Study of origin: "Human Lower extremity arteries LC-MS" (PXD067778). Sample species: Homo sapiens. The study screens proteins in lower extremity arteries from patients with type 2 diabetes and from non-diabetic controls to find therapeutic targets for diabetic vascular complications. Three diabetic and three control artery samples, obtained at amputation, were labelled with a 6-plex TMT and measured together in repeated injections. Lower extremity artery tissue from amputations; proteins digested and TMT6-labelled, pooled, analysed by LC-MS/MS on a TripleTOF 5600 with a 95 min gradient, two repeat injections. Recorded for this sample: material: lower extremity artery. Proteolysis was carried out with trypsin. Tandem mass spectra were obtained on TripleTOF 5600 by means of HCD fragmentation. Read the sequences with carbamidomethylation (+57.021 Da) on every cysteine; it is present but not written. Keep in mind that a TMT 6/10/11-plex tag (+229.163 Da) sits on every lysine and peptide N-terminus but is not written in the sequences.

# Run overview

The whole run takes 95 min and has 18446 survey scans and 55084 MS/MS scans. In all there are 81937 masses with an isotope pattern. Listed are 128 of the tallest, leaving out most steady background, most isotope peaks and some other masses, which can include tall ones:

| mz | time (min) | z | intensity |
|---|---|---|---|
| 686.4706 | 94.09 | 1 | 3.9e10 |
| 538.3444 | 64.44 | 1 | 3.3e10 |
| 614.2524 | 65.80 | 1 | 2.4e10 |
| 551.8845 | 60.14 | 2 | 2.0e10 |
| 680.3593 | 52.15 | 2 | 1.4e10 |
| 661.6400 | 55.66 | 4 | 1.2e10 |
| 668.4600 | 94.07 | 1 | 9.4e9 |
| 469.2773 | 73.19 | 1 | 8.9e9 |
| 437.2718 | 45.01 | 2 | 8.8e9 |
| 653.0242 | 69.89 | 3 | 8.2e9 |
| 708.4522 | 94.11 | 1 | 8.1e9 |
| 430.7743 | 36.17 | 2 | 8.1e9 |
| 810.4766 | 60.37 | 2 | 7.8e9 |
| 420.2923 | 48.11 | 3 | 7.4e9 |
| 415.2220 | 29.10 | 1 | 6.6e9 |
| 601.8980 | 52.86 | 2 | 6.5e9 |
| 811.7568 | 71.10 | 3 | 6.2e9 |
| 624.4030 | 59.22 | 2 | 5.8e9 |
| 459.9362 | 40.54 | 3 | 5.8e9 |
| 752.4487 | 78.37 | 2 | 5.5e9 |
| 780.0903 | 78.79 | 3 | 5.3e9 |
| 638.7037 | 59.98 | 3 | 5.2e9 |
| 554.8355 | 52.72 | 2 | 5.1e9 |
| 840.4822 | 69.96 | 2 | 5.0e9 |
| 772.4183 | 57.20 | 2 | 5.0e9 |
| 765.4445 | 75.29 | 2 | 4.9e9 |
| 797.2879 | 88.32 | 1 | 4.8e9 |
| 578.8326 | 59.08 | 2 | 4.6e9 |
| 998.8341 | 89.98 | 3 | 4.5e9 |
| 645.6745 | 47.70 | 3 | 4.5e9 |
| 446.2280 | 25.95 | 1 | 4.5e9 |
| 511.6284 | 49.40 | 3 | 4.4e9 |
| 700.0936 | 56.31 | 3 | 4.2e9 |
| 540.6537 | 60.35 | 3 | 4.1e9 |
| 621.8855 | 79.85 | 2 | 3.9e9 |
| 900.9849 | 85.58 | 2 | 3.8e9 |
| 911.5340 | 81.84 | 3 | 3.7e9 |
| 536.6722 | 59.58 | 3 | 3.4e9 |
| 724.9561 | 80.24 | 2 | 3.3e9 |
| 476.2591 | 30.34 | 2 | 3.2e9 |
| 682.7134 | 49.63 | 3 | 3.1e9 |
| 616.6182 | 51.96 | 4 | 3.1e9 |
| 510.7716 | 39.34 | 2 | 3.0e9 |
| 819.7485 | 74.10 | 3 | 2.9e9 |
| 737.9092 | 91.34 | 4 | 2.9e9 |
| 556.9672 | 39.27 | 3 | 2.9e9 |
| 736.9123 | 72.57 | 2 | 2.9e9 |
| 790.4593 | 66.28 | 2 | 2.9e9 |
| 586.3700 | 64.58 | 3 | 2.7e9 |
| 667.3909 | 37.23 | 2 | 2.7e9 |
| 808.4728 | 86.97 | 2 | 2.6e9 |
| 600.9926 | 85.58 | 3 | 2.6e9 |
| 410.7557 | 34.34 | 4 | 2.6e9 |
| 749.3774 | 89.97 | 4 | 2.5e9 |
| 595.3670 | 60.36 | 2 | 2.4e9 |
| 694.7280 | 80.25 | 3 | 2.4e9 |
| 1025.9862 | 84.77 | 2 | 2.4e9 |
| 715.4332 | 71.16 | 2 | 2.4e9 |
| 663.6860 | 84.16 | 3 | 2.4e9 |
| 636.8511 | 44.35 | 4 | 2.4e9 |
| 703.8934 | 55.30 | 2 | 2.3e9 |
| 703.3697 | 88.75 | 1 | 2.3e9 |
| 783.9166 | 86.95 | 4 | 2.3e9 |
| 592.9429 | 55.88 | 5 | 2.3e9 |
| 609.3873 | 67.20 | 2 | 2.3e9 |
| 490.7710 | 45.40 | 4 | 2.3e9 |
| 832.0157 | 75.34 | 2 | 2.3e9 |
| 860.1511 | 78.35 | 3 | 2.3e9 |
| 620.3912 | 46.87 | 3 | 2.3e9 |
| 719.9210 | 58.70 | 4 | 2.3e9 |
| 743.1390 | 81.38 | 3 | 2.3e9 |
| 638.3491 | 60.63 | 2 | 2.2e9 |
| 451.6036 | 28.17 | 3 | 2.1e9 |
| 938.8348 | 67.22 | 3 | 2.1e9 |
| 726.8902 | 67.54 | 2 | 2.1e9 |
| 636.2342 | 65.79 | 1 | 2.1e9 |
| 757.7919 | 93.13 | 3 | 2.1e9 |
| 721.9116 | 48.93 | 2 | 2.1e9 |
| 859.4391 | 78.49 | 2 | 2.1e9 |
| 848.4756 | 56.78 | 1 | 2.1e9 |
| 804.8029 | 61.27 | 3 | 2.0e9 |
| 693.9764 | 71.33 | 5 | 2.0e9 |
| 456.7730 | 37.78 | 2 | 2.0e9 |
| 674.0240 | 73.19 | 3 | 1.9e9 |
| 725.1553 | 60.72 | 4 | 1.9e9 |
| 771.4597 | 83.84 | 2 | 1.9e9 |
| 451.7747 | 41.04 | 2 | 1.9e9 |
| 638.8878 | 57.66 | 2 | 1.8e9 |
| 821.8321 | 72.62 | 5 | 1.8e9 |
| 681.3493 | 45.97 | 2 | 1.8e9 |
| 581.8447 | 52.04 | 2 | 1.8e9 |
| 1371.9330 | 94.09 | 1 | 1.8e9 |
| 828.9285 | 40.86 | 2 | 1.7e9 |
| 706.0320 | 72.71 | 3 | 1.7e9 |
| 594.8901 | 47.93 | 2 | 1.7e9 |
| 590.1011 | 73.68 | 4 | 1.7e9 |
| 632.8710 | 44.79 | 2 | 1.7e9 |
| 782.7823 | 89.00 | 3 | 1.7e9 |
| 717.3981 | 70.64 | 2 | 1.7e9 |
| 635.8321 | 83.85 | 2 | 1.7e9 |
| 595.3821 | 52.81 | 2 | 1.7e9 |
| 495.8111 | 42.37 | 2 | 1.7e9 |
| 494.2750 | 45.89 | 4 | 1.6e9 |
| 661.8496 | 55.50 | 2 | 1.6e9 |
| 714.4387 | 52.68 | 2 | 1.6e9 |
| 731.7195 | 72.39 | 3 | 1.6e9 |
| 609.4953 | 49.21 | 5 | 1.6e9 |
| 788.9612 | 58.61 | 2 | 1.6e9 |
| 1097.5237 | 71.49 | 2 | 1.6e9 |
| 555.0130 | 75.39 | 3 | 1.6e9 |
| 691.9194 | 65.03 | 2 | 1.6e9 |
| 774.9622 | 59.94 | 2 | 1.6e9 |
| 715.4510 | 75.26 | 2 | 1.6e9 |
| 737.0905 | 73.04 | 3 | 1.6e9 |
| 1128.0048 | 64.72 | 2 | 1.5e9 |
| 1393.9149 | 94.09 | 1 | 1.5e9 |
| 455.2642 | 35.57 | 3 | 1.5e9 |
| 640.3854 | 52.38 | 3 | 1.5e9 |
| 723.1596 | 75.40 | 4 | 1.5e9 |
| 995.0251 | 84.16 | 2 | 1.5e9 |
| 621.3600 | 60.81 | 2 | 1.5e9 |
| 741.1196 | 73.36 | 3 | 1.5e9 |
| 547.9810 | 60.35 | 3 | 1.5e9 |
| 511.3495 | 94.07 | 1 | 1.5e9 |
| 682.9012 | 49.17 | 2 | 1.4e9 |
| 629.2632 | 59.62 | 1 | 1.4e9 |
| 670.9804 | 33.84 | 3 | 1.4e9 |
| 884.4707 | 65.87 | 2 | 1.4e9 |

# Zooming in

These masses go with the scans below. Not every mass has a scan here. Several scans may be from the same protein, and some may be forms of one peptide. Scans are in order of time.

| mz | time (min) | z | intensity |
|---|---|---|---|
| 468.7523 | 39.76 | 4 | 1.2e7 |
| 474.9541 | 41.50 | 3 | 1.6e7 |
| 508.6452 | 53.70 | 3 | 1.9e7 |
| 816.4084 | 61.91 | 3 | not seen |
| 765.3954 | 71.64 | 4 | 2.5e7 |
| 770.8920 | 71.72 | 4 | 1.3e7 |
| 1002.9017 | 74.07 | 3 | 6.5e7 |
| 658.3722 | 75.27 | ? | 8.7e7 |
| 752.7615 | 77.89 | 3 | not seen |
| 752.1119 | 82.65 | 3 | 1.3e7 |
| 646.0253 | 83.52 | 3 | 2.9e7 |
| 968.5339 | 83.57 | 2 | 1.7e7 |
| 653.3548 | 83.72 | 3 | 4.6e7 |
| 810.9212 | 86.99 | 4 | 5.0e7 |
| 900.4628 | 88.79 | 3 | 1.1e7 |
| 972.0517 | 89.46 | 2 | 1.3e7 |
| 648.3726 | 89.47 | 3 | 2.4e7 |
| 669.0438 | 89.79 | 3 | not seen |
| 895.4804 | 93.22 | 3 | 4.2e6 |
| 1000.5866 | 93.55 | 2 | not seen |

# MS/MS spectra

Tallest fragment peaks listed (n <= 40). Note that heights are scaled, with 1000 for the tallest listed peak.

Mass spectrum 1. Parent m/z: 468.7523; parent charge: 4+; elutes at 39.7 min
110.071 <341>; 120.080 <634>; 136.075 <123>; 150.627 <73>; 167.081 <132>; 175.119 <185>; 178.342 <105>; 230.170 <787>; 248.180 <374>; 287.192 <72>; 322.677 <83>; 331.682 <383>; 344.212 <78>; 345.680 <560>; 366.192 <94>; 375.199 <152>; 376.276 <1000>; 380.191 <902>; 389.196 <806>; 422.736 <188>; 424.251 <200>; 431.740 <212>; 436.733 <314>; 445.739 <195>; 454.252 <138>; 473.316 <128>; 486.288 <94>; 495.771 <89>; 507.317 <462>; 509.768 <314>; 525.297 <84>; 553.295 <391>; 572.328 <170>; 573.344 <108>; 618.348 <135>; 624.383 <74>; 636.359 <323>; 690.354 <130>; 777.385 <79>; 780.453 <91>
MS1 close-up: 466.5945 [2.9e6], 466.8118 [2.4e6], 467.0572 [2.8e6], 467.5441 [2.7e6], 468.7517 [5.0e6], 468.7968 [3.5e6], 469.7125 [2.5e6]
Labelled peaks:
ion	m/z
y1	376.276
y2	507.317
y3	636.359
b1	287.192
b2	424.251
b3	553.295
b4	690.354
b4 2+	345.680
b5	777.385
b5 2+	389.196
b6 2+	445.739
b7 2+	509.768
y3-H2O	618.348
b5-H2O 2+	380.191
b6-H2O 2+	436.733
a3	525.297
H immonium	110.071
F immonium	120.080
intact tag	230.170
Top hit: GHEHSIQFAEMK
Estimated confidence: very high, 99%

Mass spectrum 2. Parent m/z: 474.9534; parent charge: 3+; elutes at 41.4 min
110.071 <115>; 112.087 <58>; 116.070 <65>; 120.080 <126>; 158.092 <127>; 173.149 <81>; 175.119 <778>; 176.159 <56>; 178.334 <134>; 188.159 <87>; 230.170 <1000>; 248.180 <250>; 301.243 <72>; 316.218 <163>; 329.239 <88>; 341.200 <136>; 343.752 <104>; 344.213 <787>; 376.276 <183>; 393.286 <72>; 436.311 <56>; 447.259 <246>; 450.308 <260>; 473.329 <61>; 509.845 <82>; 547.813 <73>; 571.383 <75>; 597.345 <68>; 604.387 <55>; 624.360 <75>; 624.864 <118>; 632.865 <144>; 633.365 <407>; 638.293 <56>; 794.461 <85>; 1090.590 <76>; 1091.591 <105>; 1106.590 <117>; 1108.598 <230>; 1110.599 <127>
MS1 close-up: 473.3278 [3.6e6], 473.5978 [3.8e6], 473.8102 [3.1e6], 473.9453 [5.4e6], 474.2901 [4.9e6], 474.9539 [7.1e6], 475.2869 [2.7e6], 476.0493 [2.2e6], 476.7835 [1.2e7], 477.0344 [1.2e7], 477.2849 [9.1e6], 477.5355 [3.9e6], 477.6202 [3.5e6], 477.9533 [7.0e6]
Labelled peaks:
ion	m/z
y1	175.119
y5	638.293
y7 2+	547.813
b1	329.239
b2 2+	343.752
b3 2+	393.286
b4 2+	450.308
b7 2+	624.864
y1-NH3	158.092
a1	301.243
R-NH3 immonium	112.087
F immonium	120.080
intact tag	230.170
Top hit: VKVNFSDR
Estimated confidence: very high, 99%

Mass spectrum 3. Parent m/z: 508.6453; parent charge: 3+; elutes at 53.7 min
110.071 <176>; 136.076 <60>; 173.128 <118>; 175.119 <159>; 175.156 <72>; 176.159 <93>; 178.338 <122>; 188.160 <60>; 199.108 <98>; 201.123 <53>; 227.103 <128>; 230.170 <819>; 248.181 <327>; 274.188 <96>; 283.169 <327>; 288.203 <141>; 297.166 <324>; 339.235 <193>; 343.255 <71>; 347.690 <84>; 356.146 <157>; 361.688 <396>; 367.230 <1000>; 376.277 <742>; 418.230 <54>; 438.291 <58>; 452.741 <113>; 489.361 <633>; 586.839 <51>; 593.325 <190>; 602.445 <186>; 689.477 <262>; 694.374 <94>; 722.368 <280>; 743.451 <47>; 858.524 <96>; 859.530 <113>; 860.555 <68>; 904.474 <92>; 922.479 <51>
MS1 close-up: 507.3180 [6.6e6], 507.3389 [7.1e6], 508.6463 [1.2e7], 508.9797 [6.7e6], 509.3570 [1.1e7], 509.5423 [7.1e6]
Labelled peaks:
ion	m/z
y1	376.277
y2	489.361
y3	602.445
y4	689.477
b1	367.230
b3	593.325
b3 2+	297.166
b4	722.368
b4 2+	361.688
b5 2+	418.230
b6	922.479
b6-H2O	904.474
b6-H2O 2+	452.741
a1	339.235
a4	694.374
int(LS-CO)	173.128
int(PE-CO)	199.108
int(LS)	201.123
int(PE)	227.103
int(PEE)	356.146
H immonium	110.071
intact tag	230.170
Top hit: HPEELSLLK
Estimated confidence: very high, 99%

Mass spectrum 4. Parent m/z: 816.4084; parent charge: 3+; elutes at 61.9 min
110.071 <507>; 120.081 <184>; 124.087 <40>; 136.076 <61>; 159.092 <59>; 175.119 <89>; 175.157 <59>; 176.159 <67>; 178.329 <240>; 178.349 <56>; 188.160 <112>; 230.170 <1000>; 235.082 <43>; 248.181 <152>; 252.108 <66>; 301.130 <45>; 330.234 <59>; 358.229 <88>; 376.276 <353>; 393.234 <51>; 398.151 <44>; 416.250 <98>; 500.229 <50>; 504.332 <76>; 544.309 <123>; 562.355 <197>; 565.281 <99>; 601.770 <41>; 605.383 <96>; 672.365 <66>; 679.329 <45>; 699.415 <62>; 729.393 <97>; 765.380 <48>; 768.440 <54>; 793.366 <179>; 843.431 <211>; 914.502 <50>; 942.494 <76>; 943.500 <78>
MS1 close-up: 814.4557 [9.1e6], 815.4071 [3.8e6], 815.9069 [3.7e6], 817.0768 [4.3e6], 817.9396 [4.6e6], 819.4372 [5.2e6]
Labelled peaks:
ion	m/z
y1	376.276
y2	562.355
y3	699.415
b1	393.234
b3	565.281
b4	679.329
b5	793.366
b9 2+	601.770
b7-H2O 2+	500.229
H immonium	110.071
F immonium	120.081
Y immonium	136.076
W immonium	159.092
intact tag	230.170
Top hit: YGDNNHSQGVNWFHWK
Estimated confidence: very high, 99%

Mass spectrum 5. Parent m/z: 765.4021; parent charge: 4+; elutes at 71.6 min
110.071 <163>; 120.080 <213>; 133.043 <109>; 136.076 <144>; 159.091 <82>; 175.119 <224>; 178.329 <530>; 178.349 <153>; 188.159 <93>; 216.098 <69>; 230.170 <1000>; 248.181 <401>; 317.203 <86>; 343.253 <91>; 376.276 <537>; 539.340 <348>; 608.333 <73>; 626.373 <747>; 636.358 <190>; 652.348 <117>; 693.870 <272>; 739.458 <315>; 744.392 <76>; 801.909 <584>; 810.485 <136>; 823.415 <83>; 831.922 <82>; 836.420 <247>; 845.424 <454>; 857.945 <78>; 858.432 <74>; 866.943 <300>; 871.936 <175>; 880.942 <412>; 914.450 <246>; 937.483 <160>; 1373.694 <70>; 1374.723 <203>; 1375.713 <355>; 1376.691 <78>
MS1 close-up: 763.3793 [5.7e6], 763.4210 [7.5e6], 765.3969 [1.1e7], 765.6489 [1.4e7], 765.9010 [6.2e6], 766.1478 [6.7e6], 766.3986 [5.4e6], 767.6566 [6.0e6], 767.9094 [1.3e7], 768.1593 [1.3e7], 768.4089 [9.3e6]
Labelled peaks:
ion	m/z
y1	376.276
y2	539.340
y3	626.373
y4	739.458
b1	317.203
b4	652.348
b6	914.450
b7 2+	636.358
b8 2+	693.870
b9 2+	744.392
b10 2+	801.909
b11 2+	845.424
b12 2+	880.942
b13 2+	937.483
b11-H2O 2+	836.420
b12-H2O 2+	871.936
int(TN)	216.098
F immonium	120.080
C(cam) immonium	133.043
Y immonium	136.076
intact tag	230.170
Top hit: SFSTFDKDTDSAITNCALSYK
Estimated confidence: high, 90%

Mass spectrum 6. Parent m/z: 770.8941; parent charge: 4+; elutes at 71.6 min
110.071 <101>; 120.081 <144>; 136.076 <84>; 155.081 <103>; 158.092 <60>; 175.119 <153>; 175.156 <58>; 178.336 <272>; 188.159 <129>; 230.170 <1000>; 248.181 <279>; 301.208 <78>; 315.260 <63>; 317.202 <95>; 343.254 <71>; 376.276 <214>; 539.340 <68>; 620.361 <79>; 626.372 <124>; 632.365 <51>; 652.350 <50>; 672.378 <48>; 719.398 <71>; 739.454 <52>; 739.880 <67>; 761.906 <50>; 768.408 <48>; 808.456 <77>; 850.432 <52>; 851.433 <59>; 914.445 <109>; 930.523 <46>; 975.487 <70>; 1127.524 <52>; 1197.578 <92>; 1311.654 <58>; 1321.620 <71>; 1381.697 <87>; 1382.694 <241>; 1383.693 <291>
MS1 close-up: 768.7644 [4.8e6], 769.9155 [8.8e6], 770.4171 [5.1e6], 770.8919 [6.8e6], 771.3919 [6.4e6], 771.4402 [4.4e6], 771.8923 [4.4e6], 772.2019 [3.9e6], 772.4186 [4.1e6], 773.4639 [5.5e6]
Labelled peaks:
ion	m/z
y1	376.276
y2	539.340
y3	626.372
y4	739.454
b1	317.202
b4	652.350
b6	914.445
b16-NH3 2+	1127.524
int(FDK)	620.361
F immonium	120.081
Y immonium	136.076
intact tag	230.170
Top hit: SFSTFDKDTDSAITNCALSYK with a sodium ion in place of a proton (+21.982 Da); the site is not settled
Estimated confidence: low, 40%
Alternatives: anything else - low, 60%

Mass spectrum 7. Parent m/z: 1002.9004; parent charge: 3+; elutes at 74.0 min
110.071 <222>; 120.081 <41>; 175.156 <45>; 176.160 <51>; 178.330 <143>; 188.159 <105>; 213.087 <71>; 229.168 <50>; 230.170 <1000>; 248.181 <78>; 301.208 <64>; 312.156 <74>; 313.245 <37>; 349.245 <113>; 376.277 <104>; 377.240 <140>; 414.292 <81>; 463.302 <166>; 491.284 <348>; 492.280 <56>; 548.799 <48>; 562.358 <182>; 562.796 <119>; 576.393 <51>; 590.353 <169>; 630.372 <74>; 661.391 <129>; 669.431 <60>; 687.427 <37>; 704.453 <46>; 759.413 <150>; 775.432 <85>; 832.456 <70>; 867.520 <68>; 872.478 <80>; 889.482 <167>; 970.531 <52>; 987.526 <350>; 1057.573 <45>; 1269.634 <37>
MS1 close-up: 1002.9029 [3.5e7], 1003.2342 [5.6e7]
Labelled peaks:
ion	m/z
y1	376.277
y3	576.393
y4	704.453
y5	867.520
y7 2+	669.431
b1	377.240
b2	491.284
b3	590.353
b4	661.391
b5	775.432
b6	832.456
b7	889.482
b9	1057.573
y4-NH3	687.427
a1	349.245
a3	562.358
int(PD)	213.087
int(PDV)	312.156
F immonium	120.081
intact tag	230.170
Top hit: FNVANGGPAPDVVSDKIYQISK
Estimated confidence: very high, 99%

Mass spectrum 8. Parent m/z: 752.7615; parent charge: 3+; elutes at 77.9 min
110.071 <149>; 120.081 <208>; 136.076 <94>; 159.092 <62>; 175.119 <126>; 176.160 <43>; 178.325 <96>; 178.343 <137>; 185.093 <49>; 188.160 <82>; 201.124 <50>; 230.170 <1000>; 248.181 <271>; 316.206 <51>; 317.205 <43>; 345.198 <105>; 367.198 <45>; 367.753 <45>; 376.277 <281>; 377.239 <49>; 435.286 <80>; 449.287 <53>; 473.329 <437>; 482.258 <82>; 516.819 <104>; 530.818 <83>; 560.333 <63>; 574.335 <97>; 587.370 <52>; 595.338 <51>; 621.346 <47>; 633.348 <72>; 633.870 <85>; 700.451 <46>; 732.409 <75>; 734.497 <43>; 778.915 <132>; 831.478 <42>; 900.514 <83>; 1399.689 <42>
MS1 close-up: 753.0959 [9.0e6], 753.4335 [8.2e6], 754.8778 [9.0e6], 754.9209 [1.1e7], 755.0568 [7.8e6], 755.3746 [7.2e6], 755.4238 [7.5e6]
Labelled peaks:
ion	m/z
y1	376.277
y2	473.329
y3	587.370
y4	700.451
b1	377.239
b2	734.497
b2 2+	367.753
b3 2+	449.287
b4 2+	530.818
b5 2+	574.335
b8 2+	778.915
F immonium	120.081
Y immonium	136.076
intact tag	230.170
Top hit: FKYYSFFDLNPK
Estimated confidence: very high, 99%

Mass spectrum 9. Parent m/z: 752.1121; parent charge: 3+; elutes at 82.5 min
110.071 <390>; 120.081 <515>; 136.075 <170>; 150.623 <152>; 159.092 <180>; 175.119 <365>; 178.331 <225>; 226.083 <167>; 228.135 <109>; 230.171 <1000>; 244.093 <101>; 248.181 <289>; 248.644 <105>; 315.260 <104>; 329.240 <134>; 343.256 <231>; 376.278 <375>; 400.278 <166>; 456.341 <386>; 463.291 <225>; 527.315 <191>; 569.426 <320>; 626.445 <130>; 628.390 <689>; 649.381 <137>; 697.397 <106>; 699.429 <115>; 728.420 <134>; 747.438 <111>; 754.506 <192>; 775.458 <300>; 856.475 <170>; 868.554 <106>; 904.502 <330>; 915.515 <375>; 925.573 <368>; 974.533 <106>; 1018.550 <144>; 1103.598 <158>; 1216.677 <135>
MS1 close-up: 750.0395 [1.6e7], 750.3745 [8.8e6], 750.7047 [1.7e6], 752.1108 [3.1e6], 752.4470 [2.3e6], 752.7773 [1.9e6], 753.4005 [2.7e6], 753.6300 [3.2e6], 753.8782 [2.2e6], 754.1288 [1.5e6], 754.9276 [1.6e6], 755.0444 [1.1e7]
Labelled peaks:
ion	m/z
y1	175.119
y8	915.515
y10	1103.598
y11	1216.677
b1	343.256
b2	456.341
b3	569.426
b4	626.445
b5	754.506
b6	868.554
b7	925.573
a1	315.260
intact tag	230.171
Top hit: LIIGQNGILSTPAVSCIIR
Estimated confidence: very high, 99%

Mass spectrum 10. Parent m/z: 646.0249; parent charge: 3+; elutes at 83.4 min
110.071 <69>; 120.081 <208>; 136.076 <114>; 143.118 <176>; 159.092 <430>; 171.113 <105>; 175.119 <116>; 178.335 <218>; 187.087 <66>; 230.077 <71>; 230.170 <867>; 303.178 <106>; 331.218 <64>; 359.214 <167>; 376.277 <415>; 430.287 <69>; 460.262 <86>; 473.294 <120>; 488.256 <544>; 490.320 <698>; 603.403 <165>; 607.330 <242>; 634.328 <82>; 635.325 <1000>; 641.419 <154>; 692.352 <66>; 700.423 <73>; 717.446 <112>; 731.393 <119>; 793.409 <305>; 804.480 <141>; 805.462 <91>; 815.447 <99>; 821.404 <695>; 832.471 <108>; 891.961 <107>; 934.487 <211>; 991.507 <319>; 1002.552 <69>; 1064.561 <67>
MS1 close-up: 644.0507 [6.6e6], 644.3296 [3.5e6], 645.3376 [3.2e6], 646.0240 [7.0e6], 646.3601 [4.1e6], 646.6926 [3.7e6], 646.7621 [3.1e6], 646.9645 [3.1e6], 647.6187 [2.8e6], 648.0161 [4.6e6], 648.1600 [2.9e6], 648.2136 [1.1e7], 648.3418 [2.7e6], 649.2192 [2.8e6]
Labelled peaks:
ion	m/z
y1	376.277
y2	490.320
y3	603.403
y4	717.446
y5	832.471
b1	359.214
b2	488.256
b3	635.325
b4	821.404
b5	934.487
b6	991.507
y2-NH3	473.294
y4-NH3	700.423
y5-NH3	815.447
a1	331.218
a2	460.262
a3	607.330
a4	793.409
int(LG-CO)	143.118
int(LG)	171.113
int(DN)	230.077
F immonium	120.081
W immonium	159.092
intact tag	230.170
Top hit: EEFWLGLDNLNK
Estimated confidence: very high, 99%

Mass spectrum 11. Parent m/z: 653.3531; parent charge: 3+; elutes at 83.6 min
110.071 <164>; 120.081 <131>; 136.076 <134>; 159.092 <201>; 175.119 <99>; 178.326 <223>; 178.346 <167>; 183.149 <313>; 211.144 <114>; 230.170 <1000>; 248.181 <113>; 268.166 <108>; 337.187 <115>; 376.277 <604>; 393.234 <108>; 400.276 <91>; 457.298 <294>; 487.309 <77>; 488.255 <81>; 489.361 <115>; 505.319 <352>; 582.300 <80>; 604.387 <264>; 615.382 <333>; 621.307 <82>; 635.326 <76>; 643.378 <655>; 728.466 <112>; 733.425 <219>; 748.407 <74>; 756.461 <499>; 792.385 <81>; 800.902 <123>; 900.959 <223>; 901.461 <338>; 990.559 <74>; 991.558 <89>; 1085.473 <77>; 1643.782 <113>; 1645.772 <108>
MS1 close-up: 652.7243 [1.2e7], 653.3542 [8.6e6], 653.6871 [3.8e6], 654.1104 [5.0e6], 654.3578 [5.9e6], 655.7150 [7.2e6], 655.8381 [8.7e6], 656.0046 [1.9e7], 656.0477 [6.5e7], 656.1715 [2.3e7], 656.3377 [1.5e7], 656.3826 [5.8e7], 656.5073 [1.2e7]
Labelled peaks: none made
Top hit: not identified

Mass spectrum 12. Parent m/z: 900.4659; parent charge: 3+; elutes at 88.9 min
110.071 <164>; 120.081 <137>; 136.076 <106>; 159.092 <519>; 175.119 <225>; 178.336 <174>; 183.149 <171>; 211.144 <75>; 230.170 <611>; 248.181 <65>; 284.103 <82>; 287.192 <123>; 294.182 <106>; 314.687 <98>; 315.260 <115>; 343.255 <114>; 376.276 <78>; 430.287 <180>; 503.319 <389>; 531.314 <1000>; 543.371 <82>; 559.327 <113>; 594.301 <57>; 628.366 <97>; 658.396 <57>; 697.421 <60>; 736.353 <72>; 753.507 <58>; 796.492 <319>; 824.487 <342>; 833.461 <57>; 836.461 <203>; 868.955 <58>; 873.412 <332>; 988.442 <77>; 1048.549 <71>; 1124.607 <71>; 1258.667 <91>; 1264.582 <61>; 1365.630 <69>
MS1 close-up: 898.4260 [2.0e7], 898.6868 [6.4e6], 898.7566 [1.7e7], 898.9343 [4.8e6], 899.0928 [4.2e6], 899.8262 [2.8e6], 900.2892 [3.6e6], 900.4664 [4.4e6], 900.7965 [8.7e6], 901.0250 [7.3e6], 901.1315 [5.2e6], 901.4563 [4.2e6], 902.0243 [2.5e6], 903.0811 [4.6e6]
Labelled peaks:
ion	m/z
y1	175.119
y5	736.353
y6	873.412
y7	988.442
y9	1264.582
y10	1365.630
b1	287.192
b3	531.314
b4	628.366
b6	824.487
b8	1124.607
a3	503.319
a6	796.492
int(PI-CO)	183.149
int(PI)	211.144
int(PPV)	294.182
int(PPVWN)	594.301
H immonium	110.071
F immonium	120.081
Y immonium	136.076
W immonium	159.092
intact tag	230.170
Top hit: GPFPPVWNPITYLDHNNFWR
Estimated confidence: very high, 99%

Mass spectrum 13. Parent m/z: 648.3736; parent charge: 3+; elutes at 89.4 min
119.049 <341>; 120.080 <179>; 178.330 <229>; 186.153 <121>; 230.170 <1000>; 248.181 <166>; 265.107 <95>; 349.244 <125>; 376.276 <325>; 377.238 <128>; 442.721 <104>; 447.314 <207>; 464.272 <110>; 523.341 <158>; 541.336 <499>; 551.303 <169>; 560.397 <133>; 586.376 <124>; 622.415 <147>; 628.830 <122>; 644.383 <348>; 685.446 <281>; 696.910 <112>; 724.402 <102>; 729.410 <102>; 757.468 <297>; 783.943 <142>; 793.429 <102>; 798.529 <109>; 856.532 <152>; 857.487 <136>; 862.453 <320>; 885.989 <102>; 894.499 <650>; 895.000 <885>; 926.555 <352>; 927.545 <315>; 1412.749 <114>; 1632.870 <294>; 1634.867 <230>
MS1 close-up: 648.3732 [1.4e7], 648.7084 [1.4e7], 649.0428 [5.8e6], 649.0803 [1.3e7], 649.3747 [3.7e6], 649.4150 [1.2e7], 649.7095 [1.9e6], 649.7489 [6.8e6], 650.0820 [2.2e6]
Labelled peaks:
ion	m/z
y8	729.410
b4	644.383
b5	757.468
b6	856.532
intact tag	230.170
Top hit: TAIEIVVQMAAANGIGR
Estimated confidence: high, 90%
Likely co-fragmented peptide: VISGVLQLGNIVFK, charge 3, m/z 649.08; its peaks: y1 376.276, y2 523.341, b4 586.376, y3 622.415, b5 685.446, b6 798.529

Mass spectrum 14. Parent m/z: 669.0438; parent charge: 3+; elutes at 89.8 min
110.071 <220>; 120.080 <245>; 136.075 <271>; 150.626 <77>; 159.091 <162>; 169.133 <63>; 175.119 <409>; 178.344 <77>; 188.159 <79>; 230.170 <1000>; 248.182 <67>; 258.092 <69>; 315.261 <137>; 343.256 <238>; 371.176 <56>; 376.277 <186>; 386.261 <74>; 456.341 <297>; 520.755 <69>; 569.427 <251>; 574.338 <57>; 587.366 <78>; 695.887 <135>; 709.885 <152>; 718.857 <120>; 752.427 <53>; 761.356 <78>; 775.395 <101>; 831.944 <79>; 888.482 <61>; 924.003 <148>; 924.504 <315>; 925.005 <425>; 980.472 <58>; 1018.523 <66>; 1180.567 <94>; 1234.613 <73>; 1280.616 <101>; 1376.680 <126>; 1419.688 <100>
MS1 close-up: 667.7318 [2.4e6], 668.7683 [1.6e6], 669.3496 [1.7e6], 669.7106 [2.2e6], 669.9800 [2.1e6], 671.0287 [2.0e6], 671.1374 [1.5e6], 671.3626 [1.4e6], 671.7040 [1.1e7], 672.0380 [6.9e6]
Labelled peaks:
ion	m/z
y1	175.119
y4	587.366
y8	1018.523
y12 2+	718.857
y13 2+	775.395
y14 2+	831.944
b1	343.256
b2	456.341
b3	569.427
y12-NH3	1419.688
a1	315.261
W immonium	159.091
intact tag	230.170
Top hit: LLIPVAEGMNEIWLR + a sodium ion in place of a proton (+21.982 Da) (site open)
Estimated confidence: low, 40%
Alternatives: anything else - low, 60%

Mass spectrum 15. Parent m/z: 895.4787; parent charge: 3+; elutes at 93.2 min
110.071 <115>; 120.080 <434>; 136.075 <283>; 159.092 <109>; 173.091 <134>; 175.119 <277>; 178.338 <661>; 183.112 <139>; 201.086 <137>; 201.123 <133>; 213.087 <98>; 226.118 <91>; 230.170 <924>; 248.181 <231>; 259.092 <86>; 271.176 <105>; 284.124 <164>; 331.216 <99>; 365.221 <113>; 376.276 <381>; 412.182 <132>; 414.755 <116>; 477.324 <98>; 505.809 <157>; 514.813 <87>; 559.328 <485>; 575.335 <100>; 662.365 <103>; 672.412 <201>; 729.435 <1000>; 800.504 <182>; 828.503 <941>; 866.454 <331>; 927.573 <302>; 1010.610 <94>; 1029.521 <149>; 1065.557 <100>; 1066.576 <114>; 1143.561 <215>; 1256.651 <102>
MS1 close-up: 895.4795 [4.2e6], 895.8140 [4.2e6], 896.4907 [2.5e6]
Labelled peaks:
ion	m/z
y1	175.119
y5	575.335
y6	662.365
y8	866.454
y9	1029.521
y10	1143.561
y11	1256.651
b1	331.216
b3	559.328
b4	672.412
b5	729.435
b6	828.503
b7	927.573
y2-NH3	271.176
b8-H2O	1010.610
a6	800.504
int(TA)	173.091
int(VT-H2O)	183.112
int(AE)	201.086
int(VT)	201.123
int(EE)	259.092
F immonium	120.080
Y immonium	136.075
intact tag	230.170
Top hit: TIDIGVVTAEEALNYGFSGVMLR
Estimated confidence: very high, 99%

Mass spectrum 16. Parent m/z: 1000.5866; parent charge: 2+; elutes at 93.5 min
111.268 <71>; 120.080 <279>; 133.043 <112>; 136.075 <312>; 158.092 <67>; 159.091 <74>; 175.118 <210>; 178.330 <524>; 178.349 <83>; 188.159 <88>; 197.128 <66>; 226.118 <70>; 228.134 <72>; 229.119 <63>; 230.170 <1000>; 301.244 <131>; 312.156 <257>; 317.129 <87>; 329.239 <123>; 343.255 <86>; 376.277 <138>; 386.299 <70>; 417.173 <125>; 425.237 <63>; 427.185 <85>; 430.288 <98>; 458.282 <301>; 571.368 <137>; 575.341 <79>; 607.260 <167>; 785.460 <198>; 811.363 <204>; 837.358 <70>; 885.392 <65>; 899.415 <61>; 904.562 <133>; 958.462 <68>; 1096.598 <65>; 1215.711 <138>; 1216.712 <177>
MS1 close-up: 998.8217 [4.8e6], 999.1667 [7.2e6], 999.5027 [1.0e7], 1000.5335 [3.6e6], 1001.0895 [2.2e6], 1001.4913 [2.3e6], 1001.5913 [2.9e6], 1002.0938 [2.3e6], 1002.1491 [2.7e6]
Labelled peaks:
ion	m/z
y1	175.118
y7	904.562
y10	1215.711
b1	329.239
b2	458.282
b3	571.368
b5	785.460
y1-NH3	158.092
a1	301.244
a2	430.288
int(VDP)	312.156
int(IVDP)	425.237
int(DPVD)	427.185
Y immonium	136.075
intact tag	230.170
y10 isotope	1216.712
Top hit: VEIVDPVDIYLNLLR
Estimated confidence: high, 90%

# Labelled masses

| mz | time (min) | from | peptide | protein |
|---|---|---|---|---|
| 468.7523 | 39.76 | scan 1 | GHEHSIQFAEMK | TNC |
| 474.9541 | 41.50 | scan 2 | VKVNFSDR | FERMT2 |
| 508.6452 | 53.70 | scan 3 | HPEELSLLK | FERMT2 |
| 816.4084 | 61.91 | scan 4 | YGDNNHSQGVNWFHWK | TNC |
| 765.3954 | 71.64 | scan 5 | SFSTFDKDTDSAITNCALSYK | TNC |
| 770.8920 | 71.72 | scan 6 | SFSTFDKDTDSAITNCALSYK with a sodium ion in place of a proton (+21.982 Da); the site is not settled (only a guess) | TNC, if the peptide is right |
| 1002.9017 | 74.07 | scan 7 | FNVANGGPAPDVVSDKIYQISK | PGM5 |
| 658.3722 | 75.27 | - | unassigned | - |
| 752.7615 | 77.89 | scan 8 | FKYYSFFDLNPK | FERMT2 (or a close relative) |
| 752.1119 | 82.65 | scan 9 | LIIGQNGILSTPAVSCIIR | PGM5 |
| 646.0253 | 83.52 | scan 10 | EEFWLGLDNLNK | TNC |
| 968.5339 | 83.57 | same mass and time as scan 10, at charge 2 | EEFWLGLDNLNK | TNC |
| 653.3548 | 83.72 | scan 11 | unassigned | - |
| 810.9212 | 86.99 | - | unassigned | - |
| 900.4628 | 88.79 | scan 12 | GPFPPVWNPITYLDHNNFWR | MAOB |
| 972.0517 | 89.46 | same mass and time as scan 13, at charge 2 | TAIEIVVQMAAANGIGR | PGM5 |
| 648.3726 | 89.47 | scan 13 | TAIEIVVQMAAANGIGR | PGM5 |
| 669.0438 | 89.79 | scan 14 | LLIPVAEGMNEIWLR and a sodium ion in place of a proton (+21.982 Da), position not fixed by the fragments (only a guess) | FERMT2, if the peptide is right |
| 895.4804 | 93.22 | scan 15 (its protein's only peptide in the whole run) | TIDIGVVTAEEALNYGFSGVMLR | NDUFS2 (rests on one peptide) |
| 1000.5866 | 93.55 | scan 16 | VEIVDPVDIYLNLLR | PGM5 |

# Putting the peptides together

- Scans 1, 4, 5 and 10: 4 peptides of Tenascin (TNC, P24821). These scans cover residues 2052-2063, 2121-2141 and 2158-2185 of its 2201 residues. Scan 6 may belong here too.
- Scans 2, 3 and 8: 3 peptides of Fermitin family homolog 2 (FERMT2, Q96AC1). These scans cover residues 111-118, 134-142 and 274-285 of its 680 residues. 1 of the peptides could also come from a close relative. Scan 14 may belong here too.
- Scans 7, 9, 13 and 16: 4 peptides of Phosphoglucomutase-like protein 5 (PGM5, Q15124). These scans cover residues 74-109, 136-157 and 191-205 of its 567 residues.